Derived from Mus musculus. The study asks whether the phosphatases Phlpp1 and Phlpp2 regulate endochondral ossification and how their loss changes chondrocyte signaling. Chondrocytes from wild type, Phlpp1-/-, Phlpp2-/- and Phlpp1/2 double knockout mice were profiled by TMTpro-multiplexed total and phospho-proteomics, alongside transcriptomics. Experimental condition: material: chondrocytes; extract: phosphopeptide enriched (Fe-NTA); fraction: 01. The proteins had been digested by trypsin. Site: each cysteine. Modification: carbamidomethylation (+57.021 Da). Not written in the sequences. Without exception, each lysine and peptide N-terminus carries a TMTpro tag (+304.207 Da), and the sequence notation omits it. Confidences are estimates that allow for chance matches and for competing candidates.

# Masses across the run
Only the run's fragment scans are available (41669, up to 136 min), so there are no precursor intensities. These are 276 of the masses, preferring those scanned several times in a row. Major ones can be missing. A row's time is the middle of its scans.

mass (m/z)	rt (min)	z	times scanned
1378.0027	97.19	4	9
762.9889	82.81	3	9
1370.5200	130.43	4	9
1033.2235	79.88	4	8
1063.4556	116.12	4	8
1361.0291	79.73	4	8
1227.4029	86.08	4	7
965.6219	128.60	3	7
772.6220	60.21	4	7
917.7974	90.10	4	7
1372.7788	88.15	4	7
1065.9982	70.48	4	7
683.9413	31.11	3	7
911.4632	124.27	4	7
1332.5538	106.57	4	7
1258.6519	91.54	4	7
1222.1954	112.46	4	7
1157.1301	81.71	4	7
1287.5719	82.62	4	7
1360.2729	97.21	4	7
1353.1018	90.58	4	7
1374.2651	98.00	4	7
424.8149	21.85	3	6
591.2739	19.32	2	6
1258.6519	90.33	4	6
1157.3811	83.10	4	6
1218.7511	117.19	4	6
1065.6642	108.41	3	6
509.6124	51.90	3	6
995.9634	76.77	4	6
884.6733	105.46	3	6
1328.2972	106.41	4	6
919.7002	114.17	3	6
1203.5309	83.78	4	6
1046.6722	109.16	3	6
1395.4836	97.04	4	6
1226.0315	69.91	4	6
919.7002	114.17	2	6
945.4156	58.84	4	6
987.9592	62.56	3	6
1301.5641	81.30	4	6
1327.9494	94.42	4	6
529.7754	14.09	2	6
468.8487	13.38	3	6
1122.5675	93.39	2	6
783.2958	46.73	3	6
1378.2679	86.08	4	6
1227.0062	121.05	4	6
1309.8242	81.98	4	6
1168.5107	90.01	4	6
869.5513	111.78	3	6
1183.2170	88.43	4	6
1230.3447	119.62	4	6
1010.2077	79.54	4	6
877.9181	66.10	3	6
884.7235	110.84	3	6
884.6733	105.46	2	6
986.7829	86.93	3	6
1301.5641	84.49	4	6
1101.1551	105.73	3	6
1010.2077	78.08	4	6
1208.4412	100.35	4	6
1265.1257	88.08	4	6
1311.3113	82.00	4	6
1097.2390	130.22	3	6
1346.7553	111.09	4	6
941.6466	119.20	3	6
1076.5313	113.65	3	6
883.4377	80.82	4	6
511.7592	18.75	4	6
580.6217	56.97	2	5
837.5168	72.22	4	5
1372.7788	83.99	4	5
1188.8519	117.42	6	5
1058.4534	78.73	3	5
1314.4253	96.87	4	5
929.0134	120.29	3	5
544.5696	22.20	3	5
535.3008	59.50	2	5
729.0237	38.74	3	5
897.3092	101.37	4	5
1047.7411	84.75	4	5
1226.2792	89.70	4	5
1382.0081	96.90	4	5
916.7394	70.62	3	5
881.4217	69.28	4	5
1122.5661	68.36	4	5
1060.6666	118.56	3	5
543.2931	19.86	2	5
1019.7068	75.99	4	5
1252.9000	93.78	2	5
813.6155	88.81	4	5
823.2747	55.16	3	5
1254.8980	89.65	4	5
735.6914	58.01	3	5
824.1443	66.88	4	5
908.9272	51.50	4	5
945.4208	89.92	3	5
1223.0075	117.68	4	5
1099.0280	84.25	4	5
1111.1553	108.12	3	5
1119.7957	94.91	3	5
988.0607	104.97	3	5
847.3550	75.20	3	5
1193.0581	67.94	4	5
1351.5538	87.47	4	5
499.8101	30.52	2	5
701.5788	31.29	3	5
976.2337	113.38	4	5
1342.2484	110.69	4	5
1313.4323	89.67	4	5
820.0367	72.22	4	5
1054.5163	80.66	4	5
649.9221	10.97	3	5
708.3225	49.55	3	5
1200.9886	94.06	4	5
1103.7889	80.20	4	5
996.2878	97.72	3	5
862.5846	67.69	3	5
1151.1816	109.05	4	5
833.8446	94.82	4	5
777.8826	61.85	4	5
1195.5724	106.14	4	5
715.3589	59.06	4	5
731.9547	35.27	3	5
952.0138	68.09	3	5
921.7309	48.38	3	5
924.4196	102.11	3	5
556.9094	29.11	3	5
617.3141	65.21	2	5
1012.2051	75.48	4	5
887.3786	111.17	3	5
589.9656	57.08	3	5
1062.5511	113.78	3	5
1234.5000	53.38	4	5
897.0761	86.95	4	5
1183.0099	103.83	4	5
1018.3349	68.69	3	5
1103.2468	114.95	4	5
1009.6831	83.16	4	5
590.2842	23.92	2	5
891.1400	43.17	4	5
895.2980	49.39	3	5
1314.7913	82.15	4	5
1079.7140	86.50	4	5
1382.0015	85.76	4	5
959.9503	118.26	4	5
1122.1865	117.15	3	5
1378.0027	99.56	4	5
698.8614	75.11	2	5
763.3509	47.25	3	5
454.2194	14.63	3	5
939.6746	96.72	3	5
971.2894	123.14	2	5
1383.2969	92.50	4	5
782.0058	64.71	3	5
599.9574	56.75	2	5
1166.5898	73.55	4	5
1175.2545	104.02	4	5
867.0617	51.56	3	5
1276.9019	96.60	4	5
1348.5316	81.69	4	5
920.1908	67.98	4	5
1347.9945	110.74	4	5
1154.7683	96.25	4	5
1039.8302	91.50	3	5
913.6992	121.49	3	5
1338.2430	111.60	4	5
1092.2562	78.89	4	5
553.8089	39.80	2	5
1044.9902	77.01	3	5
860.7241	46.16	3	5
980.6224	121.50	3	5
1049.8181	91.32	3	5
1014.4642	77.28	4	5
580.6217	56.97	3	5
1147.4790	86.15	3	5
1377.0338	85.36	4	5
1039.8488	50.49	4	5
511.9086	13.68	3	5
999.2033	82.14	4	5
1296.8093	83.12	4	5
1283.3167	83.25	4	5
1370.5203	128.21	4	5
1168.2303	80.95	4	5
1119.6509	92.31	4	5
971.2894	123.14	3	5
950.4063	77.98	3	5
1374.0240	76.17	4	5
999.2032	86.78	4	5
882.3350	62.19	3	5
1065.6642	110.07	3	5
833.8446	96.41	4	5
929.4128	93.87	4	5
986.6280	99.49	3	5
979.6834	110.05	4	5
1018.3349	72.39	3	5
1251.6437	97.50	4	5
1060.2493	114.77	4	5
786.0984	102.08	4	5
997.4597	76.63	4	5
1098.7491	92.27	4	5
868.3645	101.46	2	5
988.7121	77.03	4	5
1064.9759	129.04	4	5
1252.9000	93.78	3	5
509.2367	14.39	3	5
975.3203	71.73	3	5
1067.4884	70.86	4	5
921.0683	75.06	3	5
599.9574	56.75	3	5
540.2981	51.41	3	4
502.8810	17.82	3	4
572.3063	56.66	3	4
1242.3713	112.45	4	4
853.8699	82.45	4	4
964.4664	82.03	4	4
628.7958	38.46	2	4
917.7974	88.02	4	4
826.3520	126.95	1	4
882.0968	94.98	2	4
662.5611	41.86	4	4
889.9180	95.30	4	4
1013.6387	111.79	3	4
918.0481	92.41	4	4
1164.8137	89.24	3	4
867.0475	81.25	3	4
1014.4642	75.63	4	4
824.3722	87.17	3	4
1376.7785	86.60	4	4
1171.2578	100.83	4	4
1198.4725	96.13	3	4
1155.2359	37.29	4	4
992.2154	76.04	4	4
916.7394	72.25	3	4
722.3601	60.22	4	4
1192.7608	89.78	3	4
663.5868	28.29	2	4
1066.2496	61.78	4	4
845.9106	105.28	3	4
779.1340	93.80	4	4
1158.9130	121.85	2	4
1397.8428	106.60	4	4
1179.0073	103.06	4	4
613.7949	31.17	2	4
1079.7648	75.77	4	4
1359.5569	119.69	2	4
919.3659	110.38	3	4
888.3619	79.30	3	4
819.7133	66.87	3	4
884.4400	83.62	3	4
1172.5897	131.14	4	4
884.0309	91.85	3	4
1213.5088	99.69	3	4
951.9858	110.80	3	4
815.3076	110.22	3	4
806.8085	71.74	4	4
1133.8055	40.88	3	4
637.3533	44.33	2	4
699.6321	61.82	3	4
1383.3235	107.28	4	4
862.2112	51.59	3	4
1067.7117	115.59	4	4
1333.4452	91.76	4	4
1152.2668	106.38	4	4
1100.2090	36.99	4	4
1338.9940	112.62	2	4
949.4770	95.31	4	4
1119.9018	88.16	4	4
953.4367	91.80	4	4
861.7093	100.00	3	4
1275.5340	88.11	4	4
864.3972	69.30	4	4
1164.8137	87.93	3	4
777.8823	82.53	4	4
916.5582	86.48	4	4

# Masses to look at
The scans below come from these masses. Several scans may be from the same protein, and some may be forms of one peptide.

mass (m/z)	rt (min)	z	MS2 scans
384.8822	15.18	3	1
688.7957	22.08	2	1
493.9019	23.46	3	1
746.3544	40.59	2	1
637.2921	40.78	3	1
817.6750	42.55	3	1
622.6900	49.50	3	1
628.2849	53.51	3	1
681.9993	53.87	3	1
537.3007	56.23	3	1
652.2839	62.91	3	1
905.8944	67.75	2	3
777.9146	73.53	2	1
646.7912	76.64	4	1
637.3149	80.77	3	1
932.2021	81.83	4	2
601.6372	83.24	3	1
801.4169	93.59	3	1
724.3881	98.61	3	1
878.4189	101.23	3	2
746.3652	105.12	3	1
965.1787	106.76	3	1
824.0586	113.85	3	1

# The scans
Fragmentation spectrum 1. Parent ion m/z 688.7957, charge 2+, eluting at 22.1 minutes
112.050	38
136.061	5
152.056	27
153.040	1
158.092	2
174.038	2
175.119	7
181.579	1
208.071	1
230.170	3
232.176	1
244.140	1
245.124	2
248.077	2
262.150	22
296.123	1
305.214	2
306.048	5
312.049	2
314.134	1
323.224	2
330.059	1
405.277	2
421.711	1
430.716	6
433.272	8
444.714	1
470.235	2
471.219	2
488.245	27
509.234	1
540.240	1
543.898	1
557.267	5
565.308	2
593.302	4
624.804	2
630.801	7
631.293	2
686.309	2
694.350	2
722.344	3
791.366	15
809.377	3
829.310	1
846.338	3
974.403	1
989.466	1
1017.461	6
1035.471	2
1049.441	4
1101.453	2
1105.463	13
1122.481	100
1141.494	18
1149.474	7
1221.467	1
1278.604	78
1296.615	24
Peak identities:
175.119 y1
262.150 y2
488.245 y4
433.272 b1
593.302 b2
722.344 b3
158.092 y1-NH3
244.140 y2-H2O
245.124 y2-NH3
470.235 y4-H2O
471.219 y4-NH3
557.267 y5-H3PO4
686.309 y6-H3PO4
846.338 y7-H3PO4
791.366 b4-H3PO4
1017.461 b6-H3PO4
405.277 a1
565.308 a2
694.350 a3
296.123 internal-PES-H2O
314.134 internal-PES
305.214 cleaved tag
Top candidate: QCES(ph)PESR (confidence 0.99)

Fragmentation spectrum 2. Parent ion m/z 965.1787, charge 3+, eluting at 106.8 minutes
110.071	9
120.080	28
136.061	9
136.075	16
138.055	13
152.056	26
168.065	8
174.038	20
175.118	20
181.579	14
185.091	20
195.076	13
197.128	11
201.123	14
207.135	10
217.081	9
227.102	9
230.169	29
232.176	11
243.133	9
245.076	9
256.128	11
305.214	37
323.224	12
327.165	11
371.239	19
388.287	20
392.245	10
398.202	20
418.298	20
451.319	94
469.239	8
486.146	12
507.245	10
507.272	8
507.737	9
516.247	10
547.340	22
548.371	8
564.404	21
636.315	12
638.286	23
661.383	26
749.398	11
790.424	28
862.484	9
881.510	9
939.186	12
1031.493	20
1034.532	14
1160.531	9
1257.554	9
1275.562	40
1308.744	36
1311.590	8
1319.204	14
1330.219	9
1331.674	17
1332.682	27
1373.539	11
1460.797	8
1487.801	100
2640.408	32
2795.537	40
Peak identities:
451.319 y1
564.404 y2
1308.744 y10
392.245 b1
507.272 b2
636.315 b3
749.398 b4
862.484 b5
1034.532 b7
881.510 y14-H3PO4++
1487.801 b11-H3PO4
371.239 internal-LTR
120.080 imm. F
305.214 cleaved tag
Top candidate: SDELLGDLTRT(ph)PPSSSAAFLK (confidence 0.50); or SDELLGDLT(ph)RTPPSSSAAFLK (confidence 0.20); or SDELLGDLTRTPPSS(ph)SAAFLK (confidence 0.05); or SDELLGDLTRTPPSSS(ph)AAFLK (confidence 0.05)

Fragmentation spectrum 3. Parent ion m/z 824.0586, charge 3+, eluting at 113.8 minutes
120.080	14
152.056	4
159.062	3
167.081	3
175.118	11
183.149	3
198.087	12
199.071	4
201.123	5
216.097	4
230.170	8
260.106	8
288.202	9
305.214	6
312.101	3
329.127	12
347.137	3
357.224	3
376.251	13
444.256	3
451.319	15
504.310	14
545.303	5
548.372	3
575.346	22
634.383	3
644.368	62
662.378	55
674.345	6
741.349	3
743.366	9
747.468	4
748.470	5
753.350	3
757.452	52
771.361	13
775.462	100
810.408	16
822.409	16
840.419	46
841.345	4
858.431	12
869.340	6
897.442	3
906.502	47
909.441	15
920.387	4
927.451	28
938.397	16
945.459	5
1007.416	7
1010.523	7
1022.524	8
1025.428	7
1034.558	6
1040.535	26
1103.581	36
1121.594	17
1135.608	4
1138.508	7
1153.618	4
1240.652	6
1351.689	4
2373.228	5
Peak identities:
175.118 y1
288.202 y2
376.251 b1
504.310 b2
575.346 b3
662.378 b4
775.462 b5
906.502 b6
1034.558 b7
1121.594 b8
357.224 y3-H3PO4
444.256 y4-H3PO4
545.303 y5-H3PO4
674.345 y6-H3PO4
841.345 y7-H2O
858.431 y8-H3PO4
938.397 y8-H2O
1025.428 y9-H3PO4
1138.508 y10-H3PO4
644.368 b4-H2O
757.452 b5-H2O
1103.581 b8-H2O
634.383 a4
747.468 a5
198.087 internal-QS-H2O
201.123 internal-SL
216.097 internal-QS
260.106 internal-MQ
329.127 internal-MQS-H2O
347.137 internal-MQS
305.214 cleaved tag
Top candidate: AQASLMQSLLS(ph)PSETSS(ph)LR (confidence 0.70); or AQASLMQSLLS(ph)PSETS(ph)SLR (confidence 0.15); or AQASLMQSLLSPS(ph)ETSS(ph)LR (confidence 0.05)

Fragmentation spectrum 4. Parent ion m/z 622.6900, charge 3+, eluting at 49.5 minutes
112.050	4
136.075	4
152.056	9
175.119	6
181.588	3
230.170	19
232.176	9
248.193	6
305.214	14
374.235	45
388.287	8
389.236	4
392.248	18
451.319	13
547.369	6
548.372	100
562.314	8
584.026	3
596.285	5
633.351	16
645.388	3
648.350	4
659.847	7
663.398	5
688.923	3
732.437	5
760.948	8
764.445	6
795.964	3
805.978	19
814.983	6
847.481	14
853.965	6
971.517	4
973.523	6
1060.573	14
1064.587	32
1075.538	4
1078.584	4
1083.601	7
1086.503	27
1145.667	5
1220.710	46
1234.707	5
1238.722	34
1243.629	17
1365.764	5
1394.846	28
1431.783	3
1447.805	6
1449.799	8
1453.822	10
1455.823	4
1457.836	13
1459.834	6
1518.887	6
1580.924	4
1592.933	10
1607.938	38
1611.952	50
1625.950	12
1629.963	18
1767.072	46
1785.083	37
Peak identities:
451.319 y1
548.372 y2
663.398 y3
764.445 y4
392.248 b1
659.847 b6++
645.388 y3-H2O
688.923 y7-H3PO4++
1220.710 b6-H3PO4
305.214 cleaved tag
Top candidate: SPT(ph)KTDPK (confidence 0.60); or S(ph)PTKTDPK (confidence 0.40)

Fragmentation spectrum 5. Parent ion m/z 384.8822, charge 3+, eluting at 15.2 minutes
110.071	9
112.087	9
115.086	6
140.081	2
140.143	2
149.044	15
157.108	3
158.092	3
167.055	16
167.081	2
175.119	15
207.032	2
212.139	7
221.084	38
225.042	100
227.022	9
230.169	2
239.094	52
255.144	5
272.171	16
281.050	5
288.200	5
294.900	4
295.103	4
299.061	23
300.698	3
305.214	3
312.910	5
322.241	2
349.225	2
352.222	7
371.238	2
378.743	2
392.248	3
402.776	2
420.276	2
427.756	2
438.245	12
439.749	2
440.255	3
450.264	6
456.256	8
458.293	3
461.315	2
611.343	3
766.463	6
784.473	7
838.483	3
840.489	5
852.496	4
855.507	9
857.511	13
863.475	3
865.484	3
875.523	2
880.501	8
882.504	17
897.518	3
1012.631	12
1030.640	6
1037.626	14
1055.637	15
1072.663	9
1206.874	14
Peak identities: none made
Top candidate: no peptide assigned

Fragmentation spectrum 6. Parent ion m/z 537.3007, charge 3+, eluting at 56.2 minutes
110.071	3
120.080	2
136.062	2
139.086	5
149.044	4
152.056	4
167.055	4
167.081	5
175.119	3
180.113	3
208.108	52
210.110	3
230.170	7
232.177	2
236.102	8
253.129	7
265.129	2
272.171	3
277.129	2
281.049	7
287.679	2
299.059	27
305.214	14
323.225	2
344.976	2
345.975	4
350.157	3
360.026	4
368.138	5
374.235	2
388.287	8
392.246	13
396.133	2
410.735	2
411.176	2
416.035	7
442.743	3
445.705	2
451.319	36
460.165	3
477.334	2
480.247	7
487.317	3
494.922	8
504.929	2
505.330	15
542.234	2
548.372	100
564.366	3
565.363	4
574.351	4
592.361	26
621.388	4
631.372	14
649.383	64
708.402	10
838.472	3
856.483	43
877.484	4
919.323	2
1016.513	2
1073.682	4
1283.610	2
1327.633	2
Peak identities: none made
Top candidate: none found

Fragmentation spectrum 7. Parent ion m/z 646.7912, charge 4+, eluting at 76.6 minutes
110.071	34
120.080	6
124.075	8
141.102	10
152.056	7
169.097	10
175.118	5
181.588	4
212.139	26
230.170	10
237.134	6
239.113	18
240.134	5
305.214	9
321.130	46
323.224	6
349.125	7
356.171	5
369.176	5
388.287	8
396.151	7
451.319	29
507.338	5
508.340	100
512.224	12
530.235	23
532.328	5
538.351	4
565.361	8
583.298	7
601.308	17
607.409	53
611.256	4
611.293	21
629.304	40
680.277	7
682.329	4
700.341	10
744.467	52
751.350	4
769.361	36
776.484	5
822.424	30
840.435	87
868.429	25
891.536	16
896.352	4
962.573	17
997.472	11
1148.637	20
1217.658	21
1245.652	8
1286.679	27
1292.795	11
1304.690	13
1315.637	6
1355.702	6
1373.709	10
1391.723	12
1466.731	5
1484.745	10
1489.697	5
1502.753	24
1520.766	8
Peak identities: none made
Top candidate: unassigned

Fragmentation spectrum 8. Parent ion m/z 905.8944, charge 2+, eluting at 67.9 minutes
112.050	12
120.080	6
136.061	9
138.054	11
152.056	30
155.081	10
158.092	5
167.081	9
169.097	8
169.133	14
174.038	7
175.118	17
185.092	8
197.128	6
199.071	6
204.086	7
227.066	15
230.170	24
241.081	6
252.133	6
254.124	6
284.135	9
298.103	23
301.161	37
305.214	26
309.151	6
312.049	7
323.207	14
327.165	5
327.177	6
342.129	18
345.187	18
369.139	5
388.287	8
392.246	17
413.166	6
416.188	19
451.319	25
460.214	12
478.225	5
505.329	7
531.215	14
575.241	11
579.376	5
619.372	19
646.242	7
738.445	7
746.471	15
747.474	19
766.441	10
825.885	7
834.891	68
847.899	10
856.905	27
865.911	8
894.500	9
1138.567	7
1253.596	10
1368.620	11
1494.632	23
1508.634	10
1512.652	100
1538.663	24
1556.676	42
Peak identities:
175.118 y1
392.246 b1
505.329 b2
619.372 b3
766.441 b4
894.500 b5
1138.567 b7
1253.596 b8
1368.620 b9
158.092 y1-NH3
345.187 y3-H3PO4
460.214 y4-H3PO4
575.241 y5-H3PO4
738.445 a4
856.905 prec-H3PO4++
120.080 imm. F
305.214 cleaved tag
Top candidate: SLNFQEDDDTS(ph)R (confidence 0.75); or SLNFQEDDDT(ph)SR (confidence 0.20)

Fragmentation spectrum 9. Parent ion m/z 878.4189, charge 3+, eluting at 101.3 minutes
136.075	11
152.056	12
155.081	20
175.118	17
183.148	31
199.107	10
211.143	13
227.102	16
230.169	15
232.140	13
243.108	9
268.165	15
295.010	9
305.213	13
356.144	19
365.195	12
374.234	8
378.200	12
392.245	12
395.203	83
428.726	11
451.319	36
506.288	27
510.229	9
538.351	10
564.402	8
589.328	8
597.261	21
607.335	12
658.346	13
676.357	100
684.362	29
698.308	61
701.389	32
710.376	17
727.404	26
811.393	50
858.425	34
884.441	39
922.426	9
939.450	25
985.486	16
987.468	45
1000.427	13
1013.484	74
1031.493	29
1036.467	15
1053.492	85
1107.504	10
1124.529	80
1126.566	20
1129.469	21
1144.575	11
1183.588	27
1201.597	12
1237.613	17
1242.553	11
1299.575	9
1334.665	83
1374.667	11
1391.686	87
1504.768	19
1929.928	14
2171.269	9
Peak identities:
175.118 y1
232.140 y2
395.203 y3
510.229 y4
597.261 y5
698.308 y6
811.393 y7
939.450 y8
1053.492 y9
1124.529 y10
1237.613 y11
1334.665 y12
1391.686 y13
1504.768 y14
392.245 b1
506.288 b2
607.335 b3
1000.427 b6
1129.469 b7
1242.553 b8
1299.575 b9
922.426 y8-NH3
1036.467 y9-NH3
1107.504 y10-NH3
1374.667 y13-NH3
589.328 b3-H2O
676.357 b4-H3PO4
1031.493 b7-H3PO4
1144.575 b8-H3PO4
1201.597 b9-H3PO4
155.081 internal-GP
183.148 internal-PL-CO
199.107 internal-PE-CO
211.143 internal-PL
227.102 internal-PE
243.108 internal-NQ
268.165 internal-LGP
356.144 internal-PEE
136.075 imm. Y
305.213 cleaved tag
Top candidate: SNTS(ph)PEELGPLANQLTSDYGR (confidence 0.98)

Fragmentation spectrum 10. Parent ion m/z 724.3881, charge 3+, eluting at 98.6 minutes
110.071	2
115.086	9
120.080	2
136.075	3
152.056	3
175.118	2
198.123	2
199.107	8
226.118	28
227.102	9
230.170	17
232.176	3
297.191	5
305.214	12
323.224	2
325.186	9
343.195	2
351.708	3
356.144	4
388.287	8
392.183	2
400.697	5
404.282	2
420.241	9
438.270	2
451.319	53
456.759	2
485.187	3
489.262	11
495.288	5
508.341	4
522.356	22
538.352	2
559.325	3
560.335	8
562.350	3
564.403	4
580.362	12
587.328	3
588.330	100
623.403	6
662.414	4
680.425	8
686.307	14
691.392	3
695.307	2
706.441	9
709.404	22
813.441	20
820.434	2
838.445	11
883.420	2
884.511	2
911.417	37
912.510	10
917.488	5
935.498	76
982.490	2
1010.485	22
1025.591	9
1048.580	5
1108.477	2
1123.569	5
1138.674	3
Peak identities:
451.319 y1
580.362 y2
709.404 y3
838.445 y4
935.498 y5
1048.580 y6
420.241 b1
686.307 b3
911.417 b5
1010.485 b6
1123.569 b7
562.350 y2-H2O
691.392 y3-H2O
820.434 y4-H2O
917.488 y5-H2O
489.262 b2-H3PO4
588.330 b3-H3PO4
813.441 b5-H3PO4
912.510 b6-H3PO4
1025.591 b7-H3PO4
1138.674 b8-H3PO4
883.420 a5
982.490 a6
198.123 internal-PQ-CO
199.107 internal-PE-CO
226.118 internal-PQ
227.102 internal-PE
325.186 internal-VPQ
356.144 internal-PEE
438.270 internal-PQVL
485.187 internal-PEEE
305.214 cleaved tag
Top candidate: DS(ph)VPQVLLPEEEK (confidence 0.99)

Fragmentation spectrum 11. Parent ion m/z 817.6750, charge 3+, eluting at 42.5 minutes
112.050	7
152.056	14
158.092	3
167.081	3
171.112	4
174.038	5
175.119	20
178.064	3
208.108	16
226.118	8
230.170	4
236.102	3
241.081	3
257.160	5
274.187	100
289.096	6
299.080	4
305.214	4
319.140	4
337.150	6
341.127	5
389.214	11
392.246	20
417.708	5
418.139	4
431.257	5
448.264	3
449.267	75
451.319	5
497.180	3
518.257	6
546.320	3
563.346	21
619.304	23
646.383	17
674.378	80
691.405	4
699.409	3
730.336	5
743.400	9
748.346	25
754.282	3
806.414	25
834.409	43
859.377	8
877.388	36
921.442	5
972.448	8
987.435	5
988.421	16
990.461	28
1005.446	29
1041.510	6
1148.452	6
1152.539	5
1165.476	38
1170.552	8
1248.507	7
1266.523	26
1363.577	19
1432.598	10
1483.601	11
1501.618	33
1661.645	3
Peak identities:
175.119 y1
274.187 y2
389.214 y3
518.257 y4
619.304 y5
748.346 y6
877.388 y7
1005.446 y8
1165.476 y9
1266.523 y10
1363.577 y11
392.246 b1
449.267 b2
546.320 b3
674.378 b4
834.409 b5
921.442 b6
158.092 y1-NH3
257.160 y2-NH3
730.336 y6-H2O
859.377 y7-H2O
987.435 y8-H2O
988.421 y8-NH3
1148.452 y9-NH3
1248.507 y10-H2O
1432.598 y12-H3PO4
431.257 b2-H2O
990.461 b7-H3PO4
646.383 a4
806.414 a5
226.118 internal-PQ
289.096 internal-QC
418.139 internal-CQE
305.214 cleaved tag
Top candidate: SGPQCSS(ph)PTCQEETEDVR (confidence 0.99)

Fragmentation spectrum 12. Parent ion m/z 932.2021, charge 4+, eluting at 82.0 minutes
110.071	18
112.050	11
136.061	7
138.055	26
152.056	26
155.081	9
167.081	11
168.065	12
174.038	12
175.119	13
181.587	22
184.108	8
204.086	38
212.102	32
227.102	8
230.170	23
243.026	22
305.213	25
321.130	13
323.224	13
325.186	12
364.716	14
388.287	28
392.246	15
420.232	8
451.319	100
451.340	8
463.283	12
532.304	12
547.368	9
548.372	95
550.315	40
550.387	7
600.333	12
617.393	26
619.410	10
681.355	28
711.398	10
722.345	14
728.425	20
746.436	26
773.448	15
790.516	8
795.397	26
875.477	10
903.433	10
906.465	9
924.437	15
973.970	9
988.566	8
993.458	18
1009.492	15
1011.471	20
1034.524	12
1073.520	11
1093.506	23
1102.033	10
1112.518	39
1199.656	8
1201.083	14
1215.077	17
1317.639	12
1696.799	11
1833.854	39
Peak identities:
451.319 y1
548.372 y2
392.246 b1
463.283 b2
550.315 b3
681.355 b4
795.397 b5
924.437 b6
1011.471 b7
1112.518 b8
1696.799 b14
1833.854 b15
973.970 b16++
1009.492 b17++
1073.520 b18++
1102.033 b19++
1215.077 b21++
617.393 y3-H3PO4
746.436 y4-H3PO4
875.477 y5-H3PO4
988.566 y6-H3PO4
1199.656 y8-H3PO4
600.333 y8-H3PO4++
532.304 b3-H2O
993.458 b7-H2O
155.081 internal-GP
184.108 internal-PN-CO
212.102 internal-PN
227.102 internal-PE
325.186 internal-PNL
110.071 imm. H
305.213 cleaved tag
Top candidate: SASMNESTPTGITDHIAQGPEPNLEES(ph)PK (confidence 0.99)

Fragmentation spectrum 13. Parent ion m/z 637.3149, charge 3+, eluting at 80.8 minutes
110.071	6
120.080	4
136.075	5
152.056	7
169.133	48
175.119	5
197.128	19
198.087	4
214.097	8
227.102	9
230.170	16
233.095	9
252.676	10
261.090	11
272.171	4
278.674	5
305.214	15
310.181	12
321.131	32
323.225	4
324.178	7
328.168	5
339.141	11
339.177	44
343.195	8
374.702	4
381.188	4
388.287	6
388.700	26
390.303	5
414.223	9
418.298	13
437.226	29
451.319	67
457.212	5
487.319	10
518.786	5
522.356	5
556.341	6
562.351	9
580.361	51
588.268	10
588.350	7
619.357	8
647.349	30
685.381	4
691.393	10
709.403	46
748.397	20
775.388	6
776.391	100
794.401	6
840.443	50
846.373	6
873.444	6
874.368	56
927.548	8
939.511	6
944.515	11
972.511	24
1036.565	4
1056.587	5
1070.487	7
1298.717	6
Peak identities:
451.319 y1
580.361 y2
709.403 y3
840.443 y4
939.511 y5
1036.565 y6
518.786 y6++
418.298 b1
874.368 b4
1070.487 b6
562.351 y2-H2O
691.393 y3-H2O
487.319 b2-H3PO4
647.349 b3-H3PO4
776.391 b4-H3PO4
873.444 b5-H3PO4
972.511 b6-H3PO4
390.303 a1
846.373 a4
169.133 internal-PV-CO
197.128 internal-PV
227.102 internal-EP
233.095 internal-ME-CO
261.090 internal-ME
328.168 internal-PVM
457.212 internal-EPVM
305.214 cleaved tag
Top candidate: LS(ph)CEPVMEEK (confidence 0.99)

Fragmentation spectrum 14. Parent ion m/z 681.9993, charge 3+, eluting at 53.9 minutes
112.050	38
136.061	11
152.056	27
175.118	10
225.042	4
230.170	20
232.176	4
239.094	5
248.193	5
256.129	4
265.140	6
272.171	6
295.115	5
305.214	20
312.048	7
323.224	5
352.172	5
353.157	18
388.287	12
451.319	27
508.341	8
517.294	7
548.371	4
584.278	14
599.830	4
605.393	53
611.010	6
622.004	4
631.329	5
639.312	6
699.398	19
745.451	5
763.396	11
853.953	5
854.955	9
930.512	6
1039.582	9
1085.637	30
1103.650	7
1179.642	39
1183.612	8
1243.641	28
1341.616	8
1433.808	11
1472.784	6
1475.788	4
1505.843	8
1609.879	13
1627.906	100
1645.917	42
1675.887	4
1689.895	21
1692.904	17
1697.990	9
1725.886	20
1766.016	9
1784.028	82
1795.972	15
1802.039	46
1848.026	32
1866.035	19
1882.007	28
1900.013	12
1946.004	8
Peak identities:
451.319 y1
508.341 y2
605.393 y3
1183.612 y8
745.451 y5-H3PO4
1085.637 y8-H3PO4
517.294 b2-CH4SO
763.396 b4-H3PO4
1341.616 b9-H3PO4
305.214 cleaved tag
Top candidate: M(ox)ELS(ph)PSRAS(ph)PGK (confidence 0.80); or M(ox)ELS(ph)PS(ph)RASPGK (confidence 0.10)

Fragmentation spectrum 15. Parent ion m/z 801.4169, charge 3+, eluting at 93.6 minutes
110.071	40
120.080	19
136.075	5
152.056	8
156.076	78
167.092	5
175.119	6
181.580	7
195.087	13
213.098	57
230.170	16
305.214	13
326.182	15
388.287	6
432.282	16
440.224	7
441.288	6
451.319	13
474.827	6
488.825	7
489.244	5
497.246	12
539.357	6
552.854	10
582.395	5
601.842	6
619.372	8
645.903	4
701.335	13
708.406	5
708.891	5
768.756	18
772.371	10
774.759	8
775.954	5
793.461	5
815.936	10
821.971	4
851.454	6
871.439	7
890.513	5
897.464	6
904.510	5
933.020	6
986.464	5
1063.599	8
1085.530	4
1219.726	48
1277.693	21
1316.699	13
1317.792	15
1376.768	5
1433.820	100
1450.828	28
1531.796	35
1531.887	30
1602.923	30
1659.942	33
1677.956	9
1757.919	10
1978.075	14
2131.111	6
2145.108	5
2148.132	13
Peak identities:
156.076 y1
213.098 y2
326.182 y3
440.224 y4
497.246 y5
701.335 y7
772.371 y8
871.439 y9
986.464 y10
1085.530 y11
601.842 b5++
708.891 b7++
1531.796 b8
815.936 b9++
851.454 b10++
195.087 y2-H2O
432.282 b3-H3PO4++
488.825 b4-H3PO4++
552.854 b5-H3PO4++
1219.726 b6-H3PO4
1433.820 b8-H3PO4
904.510 b12-H3PO4++
933.020 b13-H3PO4++
768.756 prec-H3PO4+++
110.071 imm. H
120.080 imm. F
305.214 cleaved tag
Top candidate: KGS(ph)LQDVDVAGFGNLGH (confidence 0.99)

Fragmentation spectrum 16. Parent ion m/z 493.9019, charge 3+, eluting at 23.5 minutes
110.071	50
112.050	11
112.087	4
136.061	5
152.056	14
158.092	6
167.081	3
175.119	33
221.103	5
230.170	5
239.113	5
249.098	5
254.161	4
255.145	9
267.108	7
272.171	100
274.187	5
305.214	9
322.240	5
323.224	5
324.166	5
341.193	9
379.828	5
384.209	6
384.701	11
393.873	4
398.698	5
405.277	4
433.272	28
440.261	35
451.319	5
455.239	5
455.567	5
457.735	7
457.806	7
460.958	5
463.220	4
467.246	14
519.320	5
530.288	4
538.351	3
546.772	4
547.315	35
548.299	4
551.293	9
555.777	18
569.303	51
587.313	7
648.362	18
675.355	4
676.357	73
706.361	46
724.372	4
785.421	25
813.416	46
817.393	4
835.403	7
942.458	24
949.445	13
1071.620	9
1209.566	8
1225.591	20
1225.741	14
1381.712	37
Peak identities:
175.119 y1
272.171 y2
433.272 b1
547.315 b2
676.357 b3
813.416 b4
942.458 b5
158.092 y1-NH3
254.161 y2-H2O
255.145 y2-NH3
341.193 y3-H3PO4
440.261 y4-H3PO4
569.303 y5-H3PO4
706.361 y6-H3PO4
835.403 y7-H3PO4
949.445 y8-H3PO4
530.288 b2-NH3
398.698 b4-NH3++
463.220 b5-NH3++
555.777 b7-H3PO4++
405.277 a1
519.320 a2
648.362 a3
785.421 a4
239.113 internal-EH-CO
249.098 internal-EH-H2O
267.108 internal-EH
110.071 imm. H
112.087 imm. R-NH3
305.214 cleaved tag
Top candidate: QNEHEVS(ph)PR (confidence 0.99)

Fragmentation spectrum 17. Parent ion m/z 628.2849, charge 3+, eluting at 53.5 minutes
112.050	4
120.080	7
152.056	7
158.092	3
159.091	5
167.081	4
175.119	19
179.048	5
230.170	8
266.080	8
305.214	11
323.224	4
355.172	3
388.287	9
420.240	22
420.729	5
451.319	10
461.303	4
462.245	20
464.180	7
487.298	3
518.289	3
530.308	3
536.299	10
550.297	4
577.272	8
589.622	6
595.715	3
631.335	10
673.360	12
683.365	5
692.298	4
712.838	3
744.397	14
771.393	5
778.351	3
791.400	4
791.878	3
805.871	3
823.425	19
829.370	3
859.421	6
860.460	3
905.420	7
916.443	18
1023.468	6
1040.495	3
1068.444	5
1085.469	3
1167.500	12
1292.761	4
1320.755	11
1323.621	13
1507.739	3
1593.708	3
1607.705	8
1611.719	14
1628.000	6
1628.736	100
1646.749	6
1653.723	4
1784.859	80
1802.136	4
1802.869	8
Peak identities:
175.119 y1
462.245 y3
577.272 y4
692.298 y5
905.420 y7
536.299 b3
683.365 b4
158.092 y1-NH3
518.289 b3-H2O
1323.621 b10-H3PO4
712.838 b11-H3PO4++
805.871 b12-H3PO4++
120.080 imm. F
159.091 imm. W
305.214 cleaved tag
Top candidate: GSSFQS(ph)GRDDTWR (confidence 0.99)

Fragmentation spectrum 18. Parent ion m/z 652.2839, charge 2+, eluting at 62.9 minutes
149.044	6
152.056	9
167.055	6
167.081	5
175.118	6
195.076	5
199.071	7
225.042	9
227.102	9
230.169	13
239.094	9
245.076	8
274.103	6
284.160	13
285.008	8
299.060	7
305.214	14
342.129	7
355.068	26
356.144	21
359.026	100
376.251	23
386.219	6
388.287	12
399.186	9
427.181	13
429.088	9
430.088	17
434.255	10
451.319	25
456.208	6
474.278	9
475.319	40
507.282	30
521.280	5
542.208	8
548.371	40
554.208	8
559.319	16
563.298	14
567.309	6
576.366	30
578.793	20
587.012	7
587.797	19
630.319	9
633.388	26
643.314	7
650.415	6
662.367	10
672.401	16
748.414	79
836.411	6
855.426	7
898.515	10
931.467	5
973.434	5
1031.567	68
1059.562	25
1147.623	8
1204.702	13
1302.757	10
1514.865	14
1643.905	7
Peak identities: none made
Top candidate: unidentified

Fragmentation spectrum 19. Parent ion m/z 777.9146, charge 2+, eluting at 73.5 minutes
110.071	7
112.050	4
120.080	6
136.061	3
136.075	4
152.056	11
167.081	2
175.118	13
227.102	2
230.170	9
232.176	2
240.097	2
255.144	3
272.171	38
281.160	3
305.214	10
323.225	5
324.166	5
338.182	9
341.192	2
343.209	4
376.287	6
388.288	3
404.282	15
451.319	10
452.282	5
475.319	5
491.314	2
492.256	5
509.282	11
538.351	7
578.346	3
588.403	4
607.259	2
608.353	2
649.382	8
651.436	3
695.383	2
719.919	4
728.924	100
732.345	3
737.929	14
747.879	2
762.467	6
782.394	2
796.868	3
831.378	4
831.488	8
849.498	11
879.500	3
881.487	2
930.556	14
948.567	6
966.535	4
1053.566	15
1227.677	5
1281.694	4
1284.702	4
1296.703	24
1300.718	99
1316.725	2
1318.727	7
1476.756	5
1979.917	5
Peak identities:
175.118 y1
272.171 y2
607.259 y5
404.282 b1
491.314 b2
578.346 b3
649.382 b4
762.467 b5
849.498 b6
948.567 b7
255.144 y2-NH3
341.192 y3-H3PO4
509.282 y5-H3PO4
608.353 y6-H3PO4
695.383 y7-H3PO4
879.500 y9-H3PO4
966.535 y10-H3PO4
1053.566 y11-H3PO4
831.488 b6-H2O
930.556 b7-H2O
376.287 a1
728.924 prec-H3PO4++
305.214 cleaved tag
Top candidate: VSSALSVPAS(ph)PR (confidence 0.99)

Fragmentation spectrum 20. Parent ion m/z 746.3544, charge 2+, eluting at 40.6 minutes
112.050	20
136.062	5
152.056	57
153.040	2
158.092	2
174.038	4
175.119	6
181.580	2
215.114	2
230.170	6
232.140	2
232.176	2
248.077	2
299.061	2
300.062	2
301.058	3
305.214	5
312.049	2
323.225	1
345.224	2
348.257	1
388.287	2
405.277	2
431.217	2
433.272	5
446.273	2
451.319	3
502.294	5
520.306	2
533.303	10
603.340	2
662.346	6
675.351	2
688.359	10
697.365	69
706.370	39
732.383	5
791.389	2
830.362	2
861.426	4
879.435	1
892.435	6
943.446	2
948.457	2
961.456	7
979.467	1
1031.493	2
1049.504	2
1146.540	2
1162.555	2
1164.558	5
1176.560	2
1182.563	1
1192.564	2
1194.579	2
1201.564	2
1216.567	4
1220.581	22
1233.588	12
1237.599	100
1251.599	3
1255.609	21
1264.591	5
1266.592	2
Peak identities:
175.119 y1
232.140 y2
345.224 y3
446.273 y4
533.303 y5
662.346 y6
791.389 y7
892.435 y8
433.272 b1
830.362 b4
158.092 y1-NH3
215.114 y2-NH3
961.456 y9-H3PO4
502.294 b2-H3PO4
603.340 b3-H3PO4
732.383 b4-H3PO4
861.426 b5-H3PO4
948.457 b6-H3PO4
1049.504 b7-H3PO4
405.277 a1
697.365 prec-H3PO4++
305.214 cleaved tag
Top candidate: QS(ph)TEESTIGR (confidence 0.90); or QST(ph)EESTIGR (confidence 0.10)

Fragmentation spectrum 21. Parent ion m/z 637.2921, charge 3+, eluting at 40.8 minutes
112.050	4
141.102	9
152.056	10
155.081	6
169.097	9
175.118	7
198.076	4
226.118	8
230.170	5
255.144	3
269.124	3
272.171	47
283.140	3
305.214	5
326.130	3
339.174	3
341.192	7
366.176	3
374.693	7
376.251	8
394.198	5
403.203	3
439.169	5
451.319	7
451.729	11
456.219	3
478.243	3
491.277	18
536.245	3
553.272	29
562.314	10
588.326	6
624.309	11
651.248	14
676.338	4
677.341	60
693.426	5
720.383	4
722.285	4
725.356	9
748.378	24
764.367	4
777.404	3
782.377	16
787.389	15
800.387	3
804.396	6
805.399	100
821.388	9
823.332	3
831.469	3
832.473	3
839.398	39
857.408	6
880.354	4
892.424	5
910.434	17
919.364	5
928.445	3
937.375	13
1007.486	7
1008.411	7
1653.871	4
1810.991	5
Peak identities:
175.118 y1
272.171 y2
439.169 y3
651.248 y5
326.130 y5++
722.285 y6
823.332 y7
880.354 y8
937.375 y9
1008.411 y10
376.251 b1
491.277 b2
562.314 b3
677.341 b4
748.378 b5
805.399 b6
255.144 y2-NH3
341.192 y3-H3PO4
456.219 y4-H3PO4
553.272 y5-H3PO4
624.309 y6-H3PO4
725.356 y7-H3PO4
782.377 y8-H3PO4
839.398 y9-H3PO4
919.364 y9-H2O
910.434 y10-H3PO4
1007.486 y11-H3PO4
787.389 b6-H2O
720.383 a5
777.404 a6
141.102 internal-PA-CO
155.081 internal-GP
169.097 internal-PA
226.118 internal-AGP
283.140 internal-GPAG
305.214 cleaved tag
Top candidate: ADADAGPAGGTAPDS(ph)PR (confidence 0.99)

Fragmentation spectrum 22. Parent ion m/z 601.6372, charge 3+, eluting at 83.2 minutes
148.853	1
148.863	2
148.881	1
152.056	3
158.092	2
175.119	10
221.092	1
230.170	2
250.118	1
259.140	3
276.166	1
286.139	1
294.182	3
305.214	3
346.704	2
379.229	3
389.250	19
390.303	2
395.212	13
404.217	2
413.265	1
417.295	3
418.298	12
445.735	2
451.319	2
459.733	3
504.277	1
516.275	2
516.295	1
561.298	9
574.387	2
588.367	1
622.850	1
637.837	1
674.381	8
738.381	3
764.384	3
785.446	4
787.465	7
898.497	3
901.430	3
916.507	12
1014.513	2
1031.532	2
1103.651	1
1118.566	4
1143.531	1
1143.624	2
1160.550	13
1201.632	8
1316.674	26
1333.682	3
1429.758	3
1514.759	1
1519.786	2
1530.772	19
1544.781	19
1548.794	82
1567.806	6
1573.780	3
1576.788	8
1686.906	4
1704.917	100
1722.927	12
Peak identities:
175.119 y1
276.166 y2
389.250 y3
504.277 y4
561.298 y5
674.381 y6
787.465 y7
916.507 y8
1031.532 y9
516.275 y9++
1118.566 y10
637.837 y11++
158.092 y1-NH3
259.140 y2-NH3
898.497 y8-H2O
1014.513 y9-NH3
294.182 b3-H3PO4++
395.212 b5-H3PO4++
459.733 b6-H3PO4++
1316.674 b10-H3PO4
1429.758 b11-H3PO4
286.139 internal-LGD
305.214 cleaved tag
Top candidate: GS(ph)RSDELLGDLTR (confidence 0.99)

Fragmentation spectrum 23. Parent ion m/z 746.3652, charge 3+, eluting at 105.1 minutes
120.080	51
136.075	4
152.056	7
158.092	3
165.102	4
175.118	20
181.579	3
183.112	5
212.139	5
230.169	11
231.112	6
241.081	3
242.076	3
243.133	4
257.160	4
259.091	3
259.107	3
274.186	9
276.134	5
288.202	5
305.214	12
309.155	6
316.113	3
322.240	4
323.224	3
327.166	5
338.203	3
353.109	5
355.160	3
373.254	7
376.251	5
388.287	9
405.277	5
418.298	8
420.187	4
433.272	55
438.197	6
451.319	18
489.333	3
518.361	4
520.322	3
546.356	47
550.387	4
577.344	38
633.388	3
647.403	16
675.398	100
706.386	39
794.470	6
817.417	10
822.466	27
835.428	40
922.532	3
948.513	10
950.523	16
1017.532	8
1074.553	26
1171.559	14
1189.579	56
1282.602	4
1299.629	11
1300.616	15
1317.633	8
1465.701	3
Peak identities:
175.118 y1
274.186 y2
373.254 y3
520.322 y4
577.344 y5
706.386 y6
835.428 y7
948.513 y8
433.272 b1
546.356 b2
675.398 b3
822.466 b4
950.523 b5
158.092 y1-NH3
257.160 y2-NH3
817.417 y7-H2O
1017.532 y9-H3PO4
1074.553 y10-H3PO4
1189.579 y11-H3PO4
1317.633 y12-H3PO4
405.277 a1
518.361 a2
647.403 a3
794.470 a4
922.532 a5
241.081 internal-EE-H2O
243.133 internal-LE
259.091 internal-EE
276.134 internal-FQ
316.113 internal-EEG
120.080 imm. F
305.214 cleaved tag
Top candidate: QLEFQN(deam)GS(ph)LEEGFVVR (confidence 0.90)

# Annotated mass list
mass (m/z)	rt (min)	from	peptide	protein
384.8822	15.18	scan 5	unknown	-
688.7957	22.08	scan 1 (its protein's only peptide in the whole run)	QCES(ph)PESR	Ccp110 (rests on one peptide)
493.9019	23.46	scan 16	QNEHEVS(ph)PR	Palmd
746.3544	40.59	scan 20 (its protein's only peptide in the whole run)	QS(ph)TEESTIGR (site uncertain)	Slc39a10 (rests on one peptide)
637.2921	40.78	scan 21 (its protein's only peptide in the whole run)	ADADAGPAGGTAPDS(ph)PR	Cyth2 (rests on one peptide)
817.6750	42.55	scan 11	SGPQCSS(ph)PTCQEETEDVR	Palmd
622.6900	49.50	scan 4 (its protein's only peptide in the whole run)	SPT(ph)KTDPK (site uncertain)	Znf326 (rests on one peptide)
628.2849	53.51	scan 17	GSSFQS(ph)GRDDTWR	Exoc2
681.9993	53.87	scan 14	M(ox)ELS(ph)PSRAS(ph)PGK (site uncertain)	Palmd
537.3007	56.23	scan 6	unknown	-
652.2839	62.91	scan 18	unknown	-
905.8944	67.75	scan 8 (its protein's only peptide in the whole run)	SLNFQEDDDTS(ph)R (site uncertain)	Phax (rests on one peptide)
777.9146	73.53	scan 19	VSSALSVPAS(ph)PR	Phldb2
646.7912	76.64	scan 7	unknown	-
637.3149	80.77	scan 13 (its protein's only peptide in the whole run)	LS(ph)CEPVMEEK	Cdc42ep3 (rests on one peptide)
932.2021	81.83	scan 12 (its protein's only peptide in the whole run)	SASMNESTPTGITDHIAQGPEPNLEES(ph)PK	Ociad1 (rests on one peptide)
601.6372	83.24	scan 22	GS(ph)RSDELLGDLTR	Phldb2
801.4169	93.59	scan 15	KGS(ph)LQDVDVAGFGNLGH	Phldb2
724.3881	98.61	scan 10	DS(ph)VPQVLLPEEEK	Arhgef6
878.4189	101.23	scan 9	SNTS(ph)PEELGPLANQLTSDYGR	Tln1
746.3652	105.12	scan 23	QLEFQN(deam)GS(ph)LEEGFVVR	Phldb2
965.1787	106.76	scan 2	SDELLGDLTRT(ph)PPSSSAAFLK (site uncertain)	Phldb2
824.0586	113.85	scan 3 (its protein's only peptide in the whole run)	AQASLMQSLLS(ph)PSETSS(ph)LR (site uncertain)	Farp2 (rests on one peptide)

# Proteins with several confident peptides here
- Scans 2, 15, 19, 22 and 23: 5 peptides of Pleckstrin homology-like domain family B member 2 (Phldb2, Q8K1N2). These scans cover residues 10-25, 324-335, 508-524 and 533-556 of its 1249 residues.
- Scans 11, 14 and 16: 3 peptides of Palmdelphin (Palmd, Q9JHU2). These scans cover residues 358-396 of its 551 residues.